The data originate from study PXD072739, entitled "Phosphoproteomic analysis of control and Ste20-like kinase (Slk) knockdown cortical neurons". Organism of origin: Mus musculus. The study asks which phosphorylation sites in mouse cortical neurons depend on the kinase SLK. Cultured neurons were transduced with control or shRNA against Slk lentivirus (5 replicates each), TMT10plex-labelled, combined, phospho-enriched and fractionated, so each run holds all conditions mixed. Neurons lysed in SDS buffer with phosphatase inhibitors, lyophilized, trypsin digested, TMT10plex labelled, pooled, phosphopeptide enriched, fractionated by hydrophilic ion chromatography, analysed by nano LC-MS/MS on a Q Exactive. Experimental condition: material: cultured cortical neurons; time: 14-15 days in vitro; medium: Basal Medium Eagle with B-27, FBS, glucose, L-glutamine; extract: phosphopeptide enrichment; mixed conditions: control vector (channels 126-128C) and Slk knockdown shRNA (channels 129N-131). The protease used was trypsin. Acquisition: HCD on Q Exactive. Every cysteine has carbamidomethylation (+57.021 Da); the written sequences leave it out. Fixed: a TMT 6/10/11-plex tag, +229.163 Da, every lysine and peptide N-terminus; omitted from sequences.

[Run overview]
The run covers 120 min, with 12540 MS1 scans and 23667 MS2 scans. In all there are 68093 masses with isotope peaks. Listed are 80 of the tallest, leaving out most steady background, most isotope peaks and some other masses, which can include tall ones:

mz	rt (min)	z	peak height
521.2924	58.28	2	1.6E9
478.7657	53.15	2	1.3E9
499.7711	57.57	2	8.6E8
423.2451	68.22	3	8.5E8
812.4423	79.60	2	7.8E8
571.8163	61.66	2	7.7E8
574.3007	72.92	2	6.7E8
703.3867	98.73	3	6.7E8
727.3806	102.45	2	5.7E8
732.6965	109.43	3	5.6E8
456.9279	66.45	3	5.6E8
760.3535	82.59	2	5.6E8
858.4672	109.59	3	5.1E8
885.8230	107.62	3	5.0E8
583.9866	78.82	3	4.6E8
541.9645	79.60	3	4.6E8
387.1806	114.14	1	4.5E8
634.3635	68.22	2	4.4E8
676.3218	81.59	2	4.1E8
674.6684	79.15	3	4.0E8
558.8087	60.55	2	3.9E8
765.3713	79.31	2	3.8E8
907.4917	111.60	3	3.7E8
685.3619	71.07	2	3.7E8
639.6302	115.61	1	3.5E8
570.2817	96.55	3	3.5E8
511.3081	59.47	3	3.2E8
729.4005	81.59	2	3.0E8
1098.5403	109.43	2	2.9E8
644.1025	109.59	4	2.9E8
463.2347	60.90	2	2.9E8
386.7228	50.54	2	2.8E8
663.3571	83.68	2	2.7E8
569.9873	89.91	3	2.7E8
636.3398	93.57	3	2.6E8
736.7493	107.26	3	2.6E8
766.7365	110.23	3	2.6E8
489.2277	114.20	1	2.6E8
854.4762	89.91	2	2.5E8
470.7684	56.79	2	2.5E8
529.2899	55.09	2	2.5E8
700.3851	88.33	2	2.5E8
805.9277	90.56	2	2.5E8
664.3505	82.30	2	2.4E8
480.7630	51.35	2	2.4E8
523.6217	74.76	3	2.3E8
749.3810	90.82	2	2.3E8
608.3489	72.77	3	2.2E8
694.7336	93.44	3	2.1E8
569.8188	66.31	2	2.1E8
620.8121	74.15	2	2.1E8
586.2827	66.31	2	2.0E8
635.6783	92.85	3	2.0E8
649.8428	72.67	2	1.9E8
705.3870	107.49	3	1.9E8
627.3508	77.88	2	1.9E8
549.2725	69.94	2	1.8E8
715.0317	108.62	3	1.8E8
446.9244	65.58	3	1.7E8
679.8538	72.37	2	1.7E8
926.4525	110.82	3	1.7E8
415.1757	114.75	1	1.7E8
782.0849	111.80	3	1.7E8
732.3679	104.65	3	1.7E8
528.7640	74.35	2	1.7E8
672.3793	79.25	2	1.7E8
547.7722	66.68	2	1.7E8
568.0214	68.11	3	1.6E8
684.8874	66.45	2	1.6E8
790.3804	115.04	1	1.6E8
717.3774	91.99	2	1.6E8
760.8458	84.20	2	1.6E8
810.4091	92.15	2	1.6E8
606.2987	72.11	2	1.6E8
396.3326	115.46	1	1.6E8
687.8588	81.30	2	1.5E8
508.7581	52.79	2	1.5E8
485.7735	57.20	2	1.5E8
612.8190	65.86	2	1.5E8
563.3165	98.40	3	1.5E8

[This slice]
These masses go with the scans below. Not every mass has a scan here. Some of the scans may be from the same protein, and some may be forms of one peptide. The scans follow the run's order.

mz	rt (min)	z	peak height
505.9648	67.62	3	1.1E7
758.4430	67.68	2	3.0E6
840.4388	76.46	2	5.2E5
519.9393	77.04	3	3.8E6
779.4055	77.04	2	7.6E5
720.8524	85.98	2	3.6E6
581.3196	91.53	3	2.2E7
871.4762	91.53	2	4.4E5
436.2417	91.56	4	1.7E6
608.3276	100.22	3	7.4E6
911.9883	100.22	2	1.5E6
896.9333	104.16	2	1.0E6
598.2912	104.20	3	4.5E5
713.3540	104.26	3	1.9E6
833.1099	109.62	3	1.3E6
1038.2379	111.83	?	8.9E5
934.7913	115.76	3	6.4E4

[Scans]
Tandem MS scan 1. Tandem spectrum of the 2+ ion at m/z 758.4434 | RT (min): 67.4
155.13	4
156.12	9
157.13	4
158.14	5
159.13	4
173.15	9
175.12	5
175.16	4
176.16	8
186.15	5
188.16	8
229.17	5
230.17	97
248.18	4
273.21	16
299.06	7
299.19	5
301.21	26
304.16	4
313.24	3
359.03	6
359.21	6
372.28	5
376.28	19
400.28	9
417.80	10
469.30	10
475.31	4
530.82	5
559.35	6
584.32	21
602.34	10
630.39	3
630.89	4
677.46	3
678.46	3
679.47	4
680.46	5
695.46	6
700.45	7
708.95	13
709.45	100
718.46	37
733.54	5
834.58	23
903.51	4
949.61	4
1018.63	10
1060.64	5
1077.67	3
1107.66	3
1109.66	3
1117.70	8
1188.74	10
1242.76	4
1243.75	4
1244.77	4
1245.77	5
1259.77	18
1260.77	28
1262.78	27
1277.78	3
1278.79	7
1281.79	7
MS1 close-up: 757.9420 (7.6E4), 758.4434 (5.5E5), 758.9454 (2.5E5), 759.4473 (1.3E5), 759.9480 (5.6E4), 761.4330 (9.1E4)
Possible identities:
* AVS(ph)DTKK, probability 99%
Source protein: Syntaxin-1A (Stx1a, O35526) (or a close relative)
Fragment ions: y1 +K = 376.28, y2 +K = 733.54, y3 +T = 834.58, y4 +D = 949.61, y4²⁺ = 475.31, b1 +A = 301.21, b2 +V = 400.28, y5-H3PO4 = 1018.63, y6-H3PO4 = 1117.70, y6-H3PO4²⁺ = 559.35, b3-H3PO4 = 469.30, b4-H3PO4 = 584.32, a1 = 273.21, a2 = 372.28, precursor-H3PO4²⁺ = 709.45, whole tag = 230.17

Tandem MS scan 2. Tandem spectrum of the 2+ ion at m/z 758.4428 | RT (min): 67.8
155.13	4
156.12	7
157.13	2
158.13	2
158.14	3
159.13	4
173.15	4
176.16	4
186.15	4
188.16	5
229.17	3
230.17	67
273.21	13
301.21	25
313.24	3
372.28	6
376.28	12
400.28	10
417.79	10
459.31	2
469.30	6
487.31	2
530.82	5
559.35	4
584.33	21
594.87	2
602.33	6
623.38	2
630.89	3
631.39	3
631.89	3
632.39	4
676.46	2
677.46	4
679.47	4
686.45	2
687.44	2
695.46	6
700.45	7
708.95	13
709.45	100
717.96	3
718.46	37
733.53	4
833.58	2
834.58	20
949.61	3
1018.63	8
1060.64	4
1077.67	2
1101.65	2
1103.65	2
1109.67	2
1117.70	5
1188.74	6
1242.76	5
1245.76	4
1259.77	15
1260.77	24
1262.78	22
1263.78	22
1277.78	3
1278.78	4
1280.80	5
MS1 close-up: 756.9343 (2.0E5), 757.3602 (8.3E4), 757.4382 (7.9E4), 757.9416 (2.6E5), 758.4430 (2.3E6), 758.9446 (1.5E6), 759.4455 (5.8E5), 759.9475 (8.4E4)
Same precursor as scan 1 and at about the same time. Shared peaks include scan 1's b1, b2, y1, y2, y3 and y4.
Possible identities:
* AVS(ph)DTKK, probability 99%
Source protein: Syntaxin-1A (Stx1a, O35526) (or a close relative)
Fragment ions: y1 +K = 376.28, y2 +K = 733.53, y3 +T = 834.58, y4 +D = 949.61, b1 +A = 301.21, b2 +V = 400.28, y5-H3PO4 = 1018.63, y6-H3PO4 = 1117.70, y6-H3PO4²⁺ = 559.35, b3-H3PO4 = 469.30, b4-H3PO4 = 584.33, a1 = 273.21, a2 = 372.28, precursor-H3PO4²⁺ = 709.45, whole tag = 230.17

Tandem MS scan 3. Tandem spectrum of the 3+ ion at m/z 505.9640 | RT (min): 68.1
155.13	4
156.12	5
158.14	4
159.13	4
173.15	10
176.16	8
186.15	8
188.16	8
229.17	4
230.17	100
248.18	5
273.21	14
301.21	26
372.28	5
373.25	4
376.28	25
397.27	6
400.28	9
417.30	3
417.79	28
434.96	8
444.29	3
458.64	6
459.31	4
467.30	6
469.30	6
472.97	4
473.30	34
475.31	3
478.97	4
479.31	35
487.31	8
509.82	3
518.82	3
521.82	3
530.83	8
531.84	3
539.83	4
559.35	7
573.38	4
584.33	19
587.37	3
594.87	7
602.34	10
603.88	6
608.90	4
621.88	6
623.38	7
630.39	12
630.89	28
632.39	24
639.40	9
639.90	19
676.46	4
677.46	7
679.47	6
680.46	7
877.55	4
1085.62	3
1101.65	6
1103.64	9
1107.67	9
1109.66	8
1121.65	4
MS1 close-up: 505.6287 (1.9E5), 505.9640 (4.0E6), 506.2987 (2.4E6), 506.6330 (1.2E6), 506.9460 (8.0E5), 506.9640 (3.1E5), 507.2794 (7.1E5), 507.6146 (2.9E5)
Same neutral mass as scan 2, at another charge and at about the same time. Shared peaks include that scan's b1, b2 and y1.
Possible identities:
* AVS(ph)DTKK, probability 98%
Source protein: Syntaxin-1A (Stx1a, O35526) (or a close relative)
Fragment ions: y1 +K = 376.28, y3²⁺ +TK = 417.79, y4²⁺ +D = 475.31, b1 +A = 301.21, b2 +V = 400.28, y5-H3PO4²⁺ = 509.82, y6-H3PO4²⁺ = 559.35, b3-H3PO4 = 469.30, b4-H3PO4 = 584.33, b6-H3PO4²⁺ = 521.82, a1 = 273.21, a2 = 372.28, precursor-H3PO4³⁺ = 473.30, whole tag = 230.17

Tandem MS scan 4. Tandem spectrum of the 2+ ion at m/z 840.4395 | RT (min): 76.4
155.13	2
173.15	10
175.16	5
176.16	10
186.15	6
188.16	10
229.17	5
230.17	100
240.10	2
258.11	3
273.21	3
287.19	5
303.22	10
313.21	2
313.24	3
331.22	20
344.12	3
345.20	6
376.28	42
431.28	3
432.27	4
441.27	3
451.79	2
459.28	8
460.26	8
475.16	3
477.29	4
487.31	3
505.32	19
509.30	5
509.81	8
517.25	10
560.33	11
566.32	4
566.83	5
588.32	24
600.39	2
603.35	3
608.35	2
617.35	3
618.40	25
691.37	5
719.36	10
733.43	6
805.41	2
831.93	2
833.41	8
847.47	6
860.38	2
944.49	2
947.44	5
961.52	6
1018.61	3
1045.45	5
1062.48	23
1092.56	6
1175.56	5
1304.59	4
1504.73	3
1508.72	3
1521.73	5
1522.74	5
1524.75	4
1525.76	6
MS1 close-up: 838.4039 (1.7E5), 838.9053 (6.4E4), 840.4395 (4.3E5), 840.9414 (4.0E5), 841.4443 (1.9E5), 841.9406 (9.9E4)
Possible identities:
* TQQ(deam)MNNDLEK, probability 90%
* TQ(deam)QMNNDLEK, probability 5%
Source protein: Girdin (Ccdc88a, Q5SNZ0)
Fragment ions (first sequence): y1 +K = 376.28, y2 +E = 505.32, y3 +L = 618.40, y4 +D = 733.43, y5 +N = 847.47, y6 +N = 961.52, y7 +M = 1092.56, b1 +T = 331.22, b2 +Q = 459.28, b3 +Q(deam) = 588.32, b4 +M = 719.36, b5 +N = 833.41, b6 +N = 947.44, b7 +D = 1062.48, b8 +L = 1175.56, b9 +E = 1304.59, y2-H2O = 487.31, y3-H2O = 600.39, y6-NH3 = 944.49, b2-H2O = 441.27, b7-NH3 = 1045.45, a1 = 303.22, a2 = 431.28, a3 = 560.33, a4 = 691.37, a5 = 805.41, precursor-NH3²⁺ = 831.93, internal QQ(deam) = 258.11, internal NND = 344.12, internal MNND = 475.16, whole tag = 230.17

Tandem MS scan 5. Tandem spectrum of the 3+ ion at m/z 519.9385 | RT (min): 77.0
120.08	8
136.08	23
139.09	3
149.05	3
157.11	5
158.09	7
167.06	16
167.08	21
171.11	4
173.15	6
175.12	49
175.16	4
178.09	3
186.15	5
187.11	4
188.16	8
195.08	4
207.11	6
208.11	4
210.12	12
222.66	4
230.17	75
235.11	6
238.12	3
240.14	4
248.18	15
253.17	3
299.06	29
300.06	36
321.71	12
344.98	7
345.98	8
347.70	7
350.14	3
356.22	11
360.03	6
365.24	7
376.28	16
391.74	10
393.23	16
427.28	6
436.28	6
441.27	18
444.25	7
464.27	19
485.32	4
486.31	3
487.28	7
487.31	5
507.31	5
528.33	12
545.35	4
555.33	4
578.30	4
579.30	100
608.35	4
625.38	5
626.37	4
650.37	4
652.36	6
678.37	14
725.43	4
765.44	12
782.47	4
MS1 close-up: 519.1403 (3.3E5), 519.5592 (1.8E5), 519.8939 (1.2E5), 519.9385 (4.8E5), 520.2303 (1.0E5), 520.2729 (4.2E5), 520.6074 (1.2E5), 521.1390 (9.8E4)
Possible identities:
* YADVAS(ph)PTLRR, probability 99%
Source protein: Neuron navigator 2 (Nav2, V9GXT3)
Fragment ions: y1 +R = 175.12, y3²⁺ +LR = 222.66, y4 +T = 545.35, y5²⁺ +P = 321.71, b1 +Y = 393.23, b2 +A = 464.27, b3 +D = 579.30, b4 +V = 678.37, y1-H2O = 157.11, y1-NH3 = 158.09, y3-NH3 = 427.28, y4-NH3 = 528.33, y5-NH3 = 625.38, y6-H3PO4²⁺ = 356.22, y7-H3PO4 = 782.47, y7-H3PO4²⁺ = 391.74, y8-H3PO4²⁺ = 441.27, a1 = 365.24, a2 = 436.28, a4 = 650.37, precursor-H3PO4³⁺ = 487.28, internal VA = 171.11, immonium Y = 136.08, whole tag = 230.17

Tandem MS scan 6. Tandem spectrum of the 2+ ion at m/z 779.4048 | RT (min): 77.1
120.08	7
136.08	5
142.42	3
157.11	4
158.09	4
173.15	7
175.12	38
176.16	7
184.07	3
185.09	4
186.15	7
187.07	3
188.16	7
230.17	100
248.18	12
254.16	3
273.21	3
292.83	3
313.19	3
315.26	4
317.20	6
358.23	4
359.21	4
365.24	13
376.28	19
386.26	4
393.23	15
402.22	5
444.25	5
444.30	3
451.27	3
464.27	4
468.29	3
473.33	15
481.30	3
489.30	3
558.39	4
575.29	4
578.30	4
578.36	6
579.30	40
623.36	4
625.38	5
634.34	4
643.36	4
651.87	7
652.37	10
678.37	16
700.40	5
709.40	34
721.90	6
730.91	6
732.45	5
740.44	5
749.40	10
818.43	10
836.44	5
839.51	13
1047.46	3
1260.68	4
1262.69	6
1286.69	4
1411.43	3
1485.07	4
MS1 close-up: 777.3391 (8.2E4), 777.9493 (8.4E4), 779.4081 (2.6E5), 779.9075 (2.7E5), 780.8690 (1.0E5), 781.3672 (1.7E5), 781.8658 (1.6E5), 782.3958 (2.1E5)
Same neutral mass as scan 5, at another charge and at about the same time. Shared peaks include that scan's b1, b2, b3, b4 and y1.
Possible identities:
* YADVAS(ph)PTLRR, probability 75%
* YADVASPT(ph)LRR, probability 25%
Source protein: Neuron navigator 2 (Nav2, V9GXT3)
Fragment ions (first sequence): y1 +R = 175.12, y3 +LR = 444.30, b1 +Y = 393.23, b2 +A = 464.27, b3 +D = 579.30, b4 +V = 678.37, b5 +A = 749.40, y1-H2O = 157.11, y1-NH3 = 158.09, y5-NH3 = 625.38, b6-H3PO4 = 818.43, b10-H3PO4²⁺ = 643.36, a1 = 365.24, internal PTLR = 468.29, immonium Y = 136.08, whole tag = 230.17

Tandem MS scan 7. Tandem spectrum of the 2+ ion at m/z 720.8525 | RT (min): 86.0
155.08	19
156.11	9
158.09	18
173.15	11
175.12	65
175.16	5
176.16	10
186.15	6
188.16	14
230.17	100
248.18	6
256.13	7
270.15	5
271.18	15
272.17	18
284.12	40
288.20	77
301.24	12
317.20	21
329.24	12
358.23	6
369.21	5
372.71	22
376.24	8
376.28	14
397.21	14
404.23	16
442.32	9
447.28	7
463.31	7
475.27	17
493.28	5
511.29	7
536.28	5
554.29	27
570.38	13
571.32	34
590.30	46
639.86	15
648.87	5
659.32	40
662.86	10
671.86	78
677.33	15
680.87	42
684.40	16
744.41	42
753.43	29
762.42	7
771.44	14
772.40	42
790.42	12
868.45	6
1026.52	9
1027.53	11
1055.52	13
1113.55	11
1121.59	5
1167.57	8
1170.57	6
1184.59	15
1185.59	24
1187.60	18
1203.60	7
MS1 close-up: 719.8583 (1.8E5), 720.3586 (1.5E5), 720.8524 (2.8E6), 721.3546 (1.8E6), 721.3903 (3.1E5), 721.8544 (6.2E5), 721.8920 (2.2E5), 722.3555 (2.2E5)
Possible identities:
* SSADS(ph)LPGELR, probability 99%
Source protein: Nuclear receptor coactivator 5 (Ncoa5, B7ZC24)
Fragment ions: y1 +R = 175.12, y2 +L = 288.20, y5 +PGE = 571.32, y6 +L = 684.40, b1 +S = 317.20, b2 +S = 404.23, b3 +A = 475.27, b4 +D = 590.30, y1-NH3 = 158.09, y2-NH3 = 271.18, y5-NH3 = 554.29, y7-H3PO4 = 753.43, y8-H3PO4 = 868.45, y10-H3PO4 = 1026.52, b5-H3PO4 = 659.32, b6-H3PO4 = 772.40, b9-H3PO4 = 1055.52, a2 = 376.24, a3 = 447.28, precursor-H3PO4²⁺ = 671.86, internal PG = 155.08, internal PGE = 284.12, internal LPGE = 397.21, whole tag = 230.17, y10-H3PO4 M+1 = 1027.53

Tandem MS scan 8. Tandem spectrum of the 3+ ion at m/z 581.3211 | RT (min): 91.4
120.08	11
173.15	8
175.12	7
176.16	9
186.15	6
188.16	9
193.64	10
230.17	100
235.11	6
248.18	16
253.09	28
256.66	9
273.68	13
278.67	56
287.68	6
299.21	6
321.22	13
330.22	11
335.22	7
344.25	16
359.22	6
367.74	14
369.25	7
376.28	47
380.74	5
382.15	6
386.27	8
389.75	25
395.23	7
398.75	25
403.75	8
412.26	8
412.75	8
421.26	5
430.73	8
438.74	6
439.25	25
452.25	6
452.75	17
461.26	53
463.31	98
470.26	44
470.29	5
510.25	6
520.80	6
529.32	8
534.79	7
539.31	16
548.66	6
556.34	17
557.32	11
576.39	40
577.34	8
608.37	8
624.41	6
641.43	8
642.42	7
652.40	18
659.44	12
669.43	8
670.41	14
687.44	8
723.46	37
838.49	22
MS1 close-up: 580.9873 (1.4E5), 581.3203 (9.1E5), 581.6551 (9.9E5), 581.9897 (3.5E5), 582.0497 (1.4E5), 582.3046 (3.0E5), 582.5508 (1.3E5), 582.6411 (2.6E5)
Possible identities:
* RTS(ph)IHDFLSK, probability 95%
Source protein: Girdin (Ccdc88a, Q5SNZ0)
Fragment ions: y1 +K = 376.28, y2 +S = 463.31, y3 +L = 576.39, y4 +F = 723.46, y5 +D = 838.49, b1 +R = 386.27, b1²⁺ = 193.64, b6²⁺ = 510.25, b2-NH3 = 470.29, b3-H3PO4 = 556.34, b3-H3PO4²⁺ = 278.67, b4-H3PO4 = 669.43, b4-H3PO4²⁺ = 335.22, b5-H3PO4²⁺ = 403.75, b6-H3PO4²⁺ = 461.26, b7-H3PO4²⁺ = 534.79, precursor-H3PO4³⁺ = 548.66, internal HD = 253.09, immonium F = 120.08, whole tag = 230.17

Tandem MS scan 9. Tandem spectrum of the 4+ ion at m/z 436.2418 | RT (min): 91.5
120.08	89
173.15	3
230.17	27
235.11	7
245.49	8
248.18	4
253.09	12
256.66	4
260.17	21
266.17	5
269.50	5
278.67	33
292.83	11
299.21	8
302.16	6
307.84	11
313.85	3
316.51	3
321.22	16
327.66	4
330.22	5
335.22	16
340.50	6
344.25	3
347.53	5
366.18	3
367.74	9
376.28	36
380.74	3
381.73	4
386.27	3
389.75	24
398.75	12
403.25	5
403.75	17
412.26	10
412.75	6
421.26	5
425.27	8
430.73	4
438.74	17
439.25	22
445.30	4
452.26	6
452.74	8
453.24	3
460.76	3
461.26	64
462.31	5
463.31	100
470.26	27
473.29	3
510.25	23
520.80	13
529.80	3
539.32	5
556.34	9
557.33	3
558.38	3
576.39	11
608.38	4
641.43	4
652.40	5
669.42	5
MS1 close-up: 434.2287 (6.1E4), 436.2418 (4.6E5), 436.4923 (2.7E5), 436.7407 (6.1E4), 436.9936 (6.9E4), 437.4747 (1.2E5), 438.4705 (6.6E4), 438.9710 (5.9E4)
Same neutral mass as scan 8, in a different charge state and at about the same time. Shared peaks include that scan's b1, b6²⁺, y1, y2 and y3.
Possible identities:
* RTS(ph)IHDFLSK, probability 75%
* RT(ph)SIHDFLSK, probability 25%
Source protein: Girdin (Ccdc88a, Q5SNZ0)
Fragment ions (first sequence): y1 +K = 376.28, y2 +S = 463.31, y3 +L = 576.39, b1 +R = 386.27, b3²⁺ +TS(ph) = 327.66, b5²⁺ +IH = 452.74, b5³⁺ = 302.16, b6²⁺ +D = 510.25, b6³⁺ = 340.50, y2-H2O = 445.30, y3-H2O = 558.38, b3-H3PO4 = 556.34, b3-H3PO4²⁺ = 278.67, b4-H3PO4 = 669.42, b4-H3PO4²⁺ = 335.22, b5-H3PO4²⁺ = 403.75, b6-H3PO4²⁺ = 461.26, internal HD = 253.09, internal IHD = 366.18, immonium F = 120.08, whole tag = 230.17

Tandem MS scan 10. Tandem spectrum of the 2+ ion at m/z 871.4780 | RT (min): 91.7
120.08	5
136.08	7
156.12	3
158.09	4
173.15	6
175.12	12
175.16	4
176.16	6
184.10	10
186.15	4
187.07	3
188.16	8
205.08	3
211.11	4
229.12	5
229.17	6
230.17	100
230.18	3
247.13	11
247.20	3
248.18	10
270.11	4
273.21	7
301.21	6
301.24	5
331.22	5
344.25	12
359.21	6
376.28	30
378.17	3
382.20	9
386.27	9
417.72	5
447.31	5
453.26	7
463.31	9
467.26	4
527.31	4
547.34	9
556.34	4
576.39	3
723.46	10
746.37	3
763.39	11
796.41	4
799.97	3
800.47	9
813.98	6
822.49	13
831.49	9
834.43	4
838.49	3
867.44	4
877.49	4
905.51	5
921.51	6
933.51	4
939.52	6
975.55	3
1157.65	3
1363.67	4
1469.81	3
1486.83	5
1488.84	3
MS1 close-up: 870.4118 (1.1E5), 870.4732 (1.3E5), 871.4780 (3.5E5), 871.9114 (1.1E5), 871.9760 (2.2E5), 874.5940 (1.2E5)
Same neutral mass as scan 8, at another charge and at about the same time. Shared peaks include that scan's b1, y1, y2, y3, y4 and y5.
Possible identities:
* RTS(ph)IHDFLSK, probability 85%
* RT(ph)SIHDFLSK, probability 10%
Source protein: Girdin (Ccdc88a, Q5SNZ0)
Fragment ions (first sequence): y1 +K = 376.28, y2 +S = 463.31, y3 +L = 576.39, y4 +F = 723.46, y5 +D = 838.49, y6 +H = 975.55, b1 +R = 386.27, y8-H3PO4 = 1157.65, b3-H3PO4 = 556.34, b6-H3PO4 = 921.51, precursor-H3PO4²⁺ = 822.49, immonium F = 120.08, whole tag = 230.17

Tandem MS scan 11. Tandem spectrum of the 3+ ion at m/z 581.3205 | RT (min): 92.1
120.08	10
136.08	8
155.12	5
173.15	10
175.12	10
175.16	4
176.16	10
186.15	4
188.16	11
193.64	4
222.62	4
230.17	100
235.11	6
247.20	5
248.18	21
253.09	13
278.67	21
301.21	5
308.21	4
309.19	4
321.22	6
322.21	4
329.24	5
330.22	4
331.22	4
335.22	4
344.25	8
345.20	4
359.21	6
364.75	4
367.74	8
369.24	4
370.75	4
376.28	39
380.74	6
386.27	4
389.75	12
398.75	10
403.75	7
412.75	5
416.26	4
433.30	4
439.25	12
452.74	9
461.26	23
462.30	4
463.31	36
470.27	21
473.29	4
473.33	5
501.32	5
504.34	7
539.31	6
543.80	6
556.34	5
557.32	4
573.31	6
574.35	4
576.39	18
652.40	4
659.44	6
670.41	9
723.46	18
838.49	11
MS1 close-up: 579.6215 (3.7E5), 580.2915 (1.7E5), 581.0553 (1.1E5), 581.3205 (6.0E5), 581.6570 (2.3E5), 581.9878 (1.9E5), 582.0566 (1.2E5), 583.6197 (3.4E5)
Same neutral mass as scan 10, in a different charge state and at about the same time. The peaks in common include scan 10's b1, y1, y2, y3, y4 and y5.
Possible identities:
* RTS(ph)IHDFLSK, probability 75%
* RT(ph)SIHDFLSK, probability 20%
Source protein: Girdin (Ccdc88a, Q5SNZ0)
Fragment ions (first sequence): y1 +K = 376.28, y2 +S = 463.31, y3 +L = 576.39, y4 +F = 723.46, y5 +D = 838.49, b1 +R = 386.27, b1²⁺ = 193.64, b3-H3PO4 = 556.34, b3-H3PO4²⁺ = 278.67, b4-H3PO4²⁺ = 335.22, b5-H3PO4²⁺ = 403.75, b6-H3PO4²⁺ = 461.26, immonium F = 120.08, whole tag = 230.17

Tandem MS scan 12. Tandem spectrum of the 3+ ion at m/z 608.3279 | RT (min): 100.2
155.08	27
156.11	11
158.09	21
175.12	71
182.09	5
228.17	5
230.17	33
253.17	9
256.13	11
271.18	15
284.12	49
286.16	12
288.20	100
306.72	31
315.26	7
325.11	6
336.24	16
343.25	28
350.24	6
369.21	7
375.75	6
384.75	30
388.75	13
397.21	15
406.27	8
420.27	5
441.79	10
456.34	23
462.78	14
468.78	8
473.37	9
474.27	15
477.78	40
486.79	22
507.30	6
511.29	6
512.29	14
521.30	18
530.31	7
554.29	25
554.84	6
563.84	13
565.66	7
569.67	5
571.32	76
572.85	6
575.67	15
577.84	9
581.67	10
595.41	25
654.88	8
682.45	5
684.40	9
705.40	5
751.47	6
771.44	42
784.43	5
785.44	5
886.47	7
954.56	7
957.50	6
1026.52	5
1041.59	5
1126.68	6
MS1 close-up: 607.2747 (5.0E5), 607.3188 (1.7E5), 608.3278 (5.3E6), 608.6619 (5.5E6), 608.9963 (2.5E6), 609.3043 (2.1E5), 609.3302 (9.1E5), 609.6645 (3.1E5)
Against scan 7, the neutral mass is about 382.27 Da heavier. The peaks in common include scan 7's y1, y2, y5 and y6.
Possible identities:
* LLRSS(ph)ADSLPGELR, probability 98%
Source protein: Nuclear receptor coactivator 5 (Ncoa5, B7ZC24)
Fragment ions: y1 +R = 175.12, y2 +L = 288.20, y4 +GE = 474.27, y5 +P = 571.32, y5²⁺ = 286.16, y6 +L = 684.40, y7 +S = 771.44, y8 +D = 886.47, y9 +A = 957.50, b1 +L = 343.25, b2 +L = 456.34, b3²⁺ +R = 306.72, b4²⁺ +S = 350.24, y1-NH3 = 158.09, y2-NH3 = 271.18, y5-NH3 = 554.29, y10-H3PO4 = 1026.52, b3-NH3 = 595.41, b4-NH3 = 682.45, b5-H3PO4²⁺ = 384.75, b6-H3PO4²⁺ = 420.27, b7-H3PO4 = 954.56, b7-H3PO4²⁺ = 477.78, b8-H3PO4 = 1041.59, b8-H3PO4²⁺ = 521.30, b9-H3PO4²⁺ = 577.84, b11-H3PO4²⁺ = 654.88, a1 = 315.26, precursor-H3PO4³⁺ = 575.67, internal PG = 155.08, internal PGE = 284.12, internal LPGE = 397.21, whole tag = 230.17

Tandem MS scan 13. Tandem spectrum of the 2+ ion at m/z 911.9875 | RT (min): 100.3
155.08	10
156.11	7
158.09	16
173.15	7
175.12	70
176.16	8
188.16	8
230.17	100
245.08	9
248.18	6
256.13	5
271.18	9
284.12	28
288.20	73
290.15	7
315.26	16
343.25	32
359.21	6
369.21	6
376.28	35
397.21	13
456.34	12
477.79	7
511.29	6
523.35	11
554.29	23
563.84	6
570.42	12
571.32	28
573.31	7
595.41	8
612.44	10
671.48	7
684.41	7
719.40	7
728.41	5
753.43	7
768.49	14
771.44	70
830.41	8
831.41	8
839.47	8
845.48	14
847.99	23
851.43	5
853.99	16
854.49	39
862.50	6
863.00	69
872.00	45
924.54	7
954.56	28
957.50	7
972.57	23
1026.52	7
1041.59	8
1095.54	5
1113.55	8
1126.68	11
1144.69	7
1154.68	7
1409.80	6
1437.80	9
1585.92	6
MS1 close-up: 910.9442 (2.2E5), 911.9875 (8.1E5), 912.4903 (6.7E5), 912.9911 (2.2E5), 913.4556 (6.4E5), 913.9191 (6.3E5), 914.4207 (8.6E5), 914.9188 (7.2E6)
Same neutral mass as scan 12, in a different charge state and at about the same time. Recurring here: scan 12's b1, b2, y1, y2, y5, y6, y7 and y9.
Possible identities:
* LLRSS(ph)ADSLPGELR, probability 90%
* LLRS(ph)SADSLPGELR, probability 5%
Source protein: Nuclear receptor coactivator 5 (Ncoa5, B7ZC24)
Fragment ions (first sequence): y1 +R = 175.12, y2 +L = 288.20, y5 +PGE = 571.32, y6 +L = 684.41, y7 +S = 771.44, y9 +AD = 957.50, b1 +L = 343.25, b2 +L = 456.34, b3 +R = 612.44, y1-NH3 = 158.09, y2-NH3 = 271.18, y5-NH3 = 554.29, y7-H2O = 753.43, y10-H3PO4 = 1026.52, y11-H3PO4 = 1113.55, b3-NH3 = 595.41, b5-H3PO4 = 768.49, b7-H3PO4 = 954.56, b7-H3PO4²⁺ = 477.79, b8-H3PO4 = 1041.59, b9-H3PO4 = 1154.68, b12-H3PO4 = 1437.80, b12-H3PO4²⁺ = 719.40, a1 = 315.26, precursor-H3PO4²⁺ = 863.00, internal PG = 155.08, internal PGE = 284.12, internal LPGE = 397.21, whole tag = 230.17

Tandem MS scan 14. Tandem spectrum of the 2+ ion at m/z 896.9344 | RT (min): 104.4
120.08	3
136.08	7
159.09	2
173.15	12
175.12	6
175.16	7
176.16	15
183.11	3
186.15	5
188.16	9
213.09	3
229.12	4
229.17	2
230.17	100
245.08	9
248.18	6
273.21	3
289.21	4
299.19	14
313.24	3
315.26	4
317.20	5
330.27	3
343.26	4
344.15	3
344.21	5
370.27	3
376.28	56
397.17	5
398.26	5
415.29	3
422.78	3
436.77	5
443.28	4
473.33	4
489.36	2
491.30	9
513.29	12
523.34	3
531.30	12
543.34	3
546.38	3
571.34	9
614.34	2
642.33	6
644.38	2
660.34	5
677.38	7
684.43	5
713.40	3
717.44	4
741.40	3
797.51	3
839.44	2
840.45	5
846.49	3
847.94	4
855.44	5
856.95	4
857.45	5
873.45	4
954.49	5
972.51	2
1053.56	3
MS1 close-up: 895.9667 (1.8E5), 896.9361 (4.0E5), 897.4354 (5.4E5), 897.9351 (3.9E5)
Possible identities:
* S(ph)VDEVNYWDK, probability 99%
Source protein: 2-oxoisovalerate dehydrogenase subunit alpha, mitochondrial (Bckdha, P50136)
Fragment ions: y1 +K = 376.28, y2 +D = 491.30, y3 +W = 677.38, y4 +Y = 840.45, y5 +N = 954.49, y6 +V = 1053.56, b1 +S(ph) = 397.17, b2-H3PO4 = 398.26, b3-H3PO4 = 513.29, b4-H3PO4 = 642.33, b5-H3PO4 = 741.40, b6-H3PO4 = 855.44, precursor-H3PO4²⁺ = 847.94, internal VDE = 344.15, immonium Y = 136.08, immonium W = 159.09, whole tag = 230.17

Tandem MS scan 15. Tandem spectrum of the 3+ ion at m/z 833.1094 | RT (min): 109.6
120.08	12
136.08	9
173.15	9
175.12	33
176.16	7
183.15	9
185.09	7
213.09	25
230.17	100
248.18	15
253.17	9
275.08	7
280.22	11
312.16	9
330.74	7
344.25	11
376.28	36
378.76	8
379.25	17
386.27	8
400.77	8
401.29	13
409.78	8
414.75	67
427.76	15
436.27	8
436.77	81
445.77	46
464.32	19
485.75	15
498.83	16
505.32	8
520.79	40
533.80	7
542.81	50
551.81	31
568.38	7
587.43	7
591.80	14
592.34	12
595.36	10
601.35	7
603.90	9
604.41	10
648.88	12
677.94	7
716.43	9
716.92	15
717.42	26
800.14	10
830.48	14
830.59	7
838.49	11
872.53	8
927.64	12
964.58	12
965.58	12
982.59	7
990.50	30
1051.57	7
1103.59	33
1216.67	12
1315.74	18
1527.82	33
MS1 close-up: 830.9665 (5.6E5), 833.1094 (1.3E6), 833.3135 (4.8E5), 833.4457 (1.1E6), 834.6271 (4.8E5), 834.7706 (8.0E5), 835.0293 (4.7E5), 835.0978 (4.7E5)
Possible identities:
* KTS(ph)DPDVILCNSVELIR, probability 85%
* KT(ph)SDPDVILCNSVELIR, probability 15%
Source protein: Probable RNA polymerase II nuclear localization protein SLC7A6OS (Slc7a6os, Q7TPE5)
Fragment ions (first sequence): y1 +R = 175.12, y3 +LI = 401.29, y6 +SVE = 716.43, y7 +N = 830.48, y8 +C = 990.50, y9 +L = 1103.59, y10 +I = 1216.67, y11 +V = 1315.74, y13 +PD = 1527.82, b1 +K = 587.43, b4²⁺ +TS(ph)D = 485.75, b6²⁺ +PD = 591.80, b3-H3PO4²⁺ = 379.25, b4-H3PO4 = 872.53, b4-H3PO4²⁺ = 436.77, b6-H3PO4²⁺ = 542.81, b7-H3PO4²⁺ = 592.34, b8-H3PO4²⁺ = 648.88, internal PDV = 312.16, whole tag = 230.17

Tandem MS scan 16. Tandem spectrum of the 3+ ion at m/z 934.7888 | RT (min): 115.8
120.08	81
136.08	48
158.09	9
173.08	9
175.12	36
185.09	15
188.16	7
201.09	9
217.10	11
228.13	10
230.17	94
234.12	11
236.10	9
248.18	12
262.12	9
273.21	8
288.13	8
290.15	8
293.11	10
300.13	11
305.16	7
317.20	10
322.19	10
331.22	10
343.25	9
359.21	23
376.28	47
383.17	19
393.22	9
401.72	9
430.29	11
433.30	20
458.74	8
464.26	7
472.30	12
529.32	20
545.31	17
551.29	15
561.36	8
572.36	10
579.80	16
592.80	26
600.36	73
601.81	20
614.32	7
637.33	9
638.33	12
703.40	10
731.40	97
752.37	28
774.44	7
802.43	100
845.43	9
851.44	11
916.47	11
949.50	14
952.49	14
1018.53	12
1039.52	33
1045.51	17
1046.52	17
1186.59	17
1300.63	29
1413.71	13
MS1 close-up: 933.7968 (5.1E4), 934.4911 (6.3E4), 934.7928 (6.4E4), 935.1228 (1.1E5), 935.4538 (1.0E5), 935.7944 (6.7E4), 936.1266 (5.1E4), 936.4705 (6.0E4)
Possible identities:
* ELGAMAFS(ph)TTAINFSTVNSSAAFR, probability 55%
* ELGAMAFST(ph)TAINFSTVNSSAAFR, probability 25%
* ELGAMAFSTT(ph)AINFSTVNSSAAFR, probability 15%
Source protein: Girdin (Ccdc88a, Q5SNZ0)
Fragment ions (first sequence): y1 +R = 175.12, y2 +F = 322.19, y3 +A = 393.22, y4 +A = 464.26, y5 +S = 551.29, y6 +S = 638.33, y7 +N = 752.37, y8 +V = 851.44, y9 +T = 952.49, y10 +S = 1039.52, y11 +F = 1186.59, y12 +N = 1300.63, y13 +I = 1413.71, b1 +E = 359.21, b2 +L = 472.30, b3 +G = 529.32, b4 +A = 600.36, b5 +M = 731.40, b6 +A = 802.43, b7 +F = 949.50, y1-NH3 = 158.09, y2-NH3 = 305.16, b8-H3PO4 = 1018.53, a1 = 331.22, a4 = 572.36, a5 = 703.40, a6 = 774.44, internal IN = 228.13, internal NF-CO = 234.12, internal NF = 262.12, internal AAF = 290.15, immonium F = 120.08, whole tag = 230.17
Probable co-eluting peptide: SLDWNAEYEVYVVAENQQGK (3+, m/z 934.14): y1 = 376.28, b2 = 430.29, y2 = 433.30, b3 = 545.31, y3 = 561.36, b5 = 845.43, b6 = 916.47, b7 = 1045.51

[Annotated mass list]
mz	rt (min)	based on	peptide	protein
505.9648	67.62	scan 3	AVS(ph)DTKK	Stx1a (or a close relative)
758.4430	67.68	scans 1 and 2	AVS(ph)DTKK	Stx1a (or a close relative)
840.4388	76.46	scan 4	TQQ(deam)MNNDLEK (site uncertain)	Ccdc88a
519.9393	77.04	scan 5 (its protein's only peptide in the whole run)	YADVAS(ph)PTLRR	Nav2 (rests on one peptide)
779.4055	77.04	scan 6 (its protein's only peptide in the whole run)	YADVAS(ph)PTLRR (site uncertain)	Nav2 (rests on one peptide)
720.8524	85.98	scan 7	SSADS(ph)LPGELR	Ncoa5
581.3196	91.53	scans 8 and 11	RTS(ph)IHDFLSK	Ccdc88a
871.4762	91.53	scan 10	RTS(ph)IHDFLSK (site uncertain)	Ccdc88a
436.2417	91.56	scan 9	RTS(ph)IHDFLSK (site uncertain)	Ccdc88a
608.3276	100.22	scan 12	LLRSS(ph)ADSLPGELR	Ncoa5
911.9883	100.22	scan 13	LLRSS(ph)ADSLPGELR (site uncertain)	Ncoa5
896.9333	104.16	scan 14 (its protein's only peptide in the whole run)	S(ph)VDEVNYWDK	Bckdha (rests on one peptide)
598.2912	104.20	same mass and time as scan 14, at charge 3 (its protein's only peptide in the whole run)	S(ph)VDEVNYWDK	Bckdha (rests on one peptide)
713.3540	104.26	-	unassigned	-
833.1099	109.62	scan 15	KTS(ph)DPDVILCNSVELIR (site uncertain)	Slc7a6os
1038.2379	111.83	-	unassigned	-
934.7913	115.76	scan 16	ELGAMAFS(ph)TTAINFSTVNSSAAFR (site uncertain)	Ccdc88a

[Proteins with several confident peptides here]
- Scans 4, 8, 9, 10, 11 and 16: 3 peptides of Girdin (Ccdc88a, Q5SNZ0). These scans cover residues 918-927, 1527-1550 and 1820-1829 of its 1873 residues.
- Scans 7, 12 and 13: 2 peptides of Nuclear receptor coactivator 5 (Ncoa5, B7ZC24). These scans cover residues 374-387 of its 406 residues.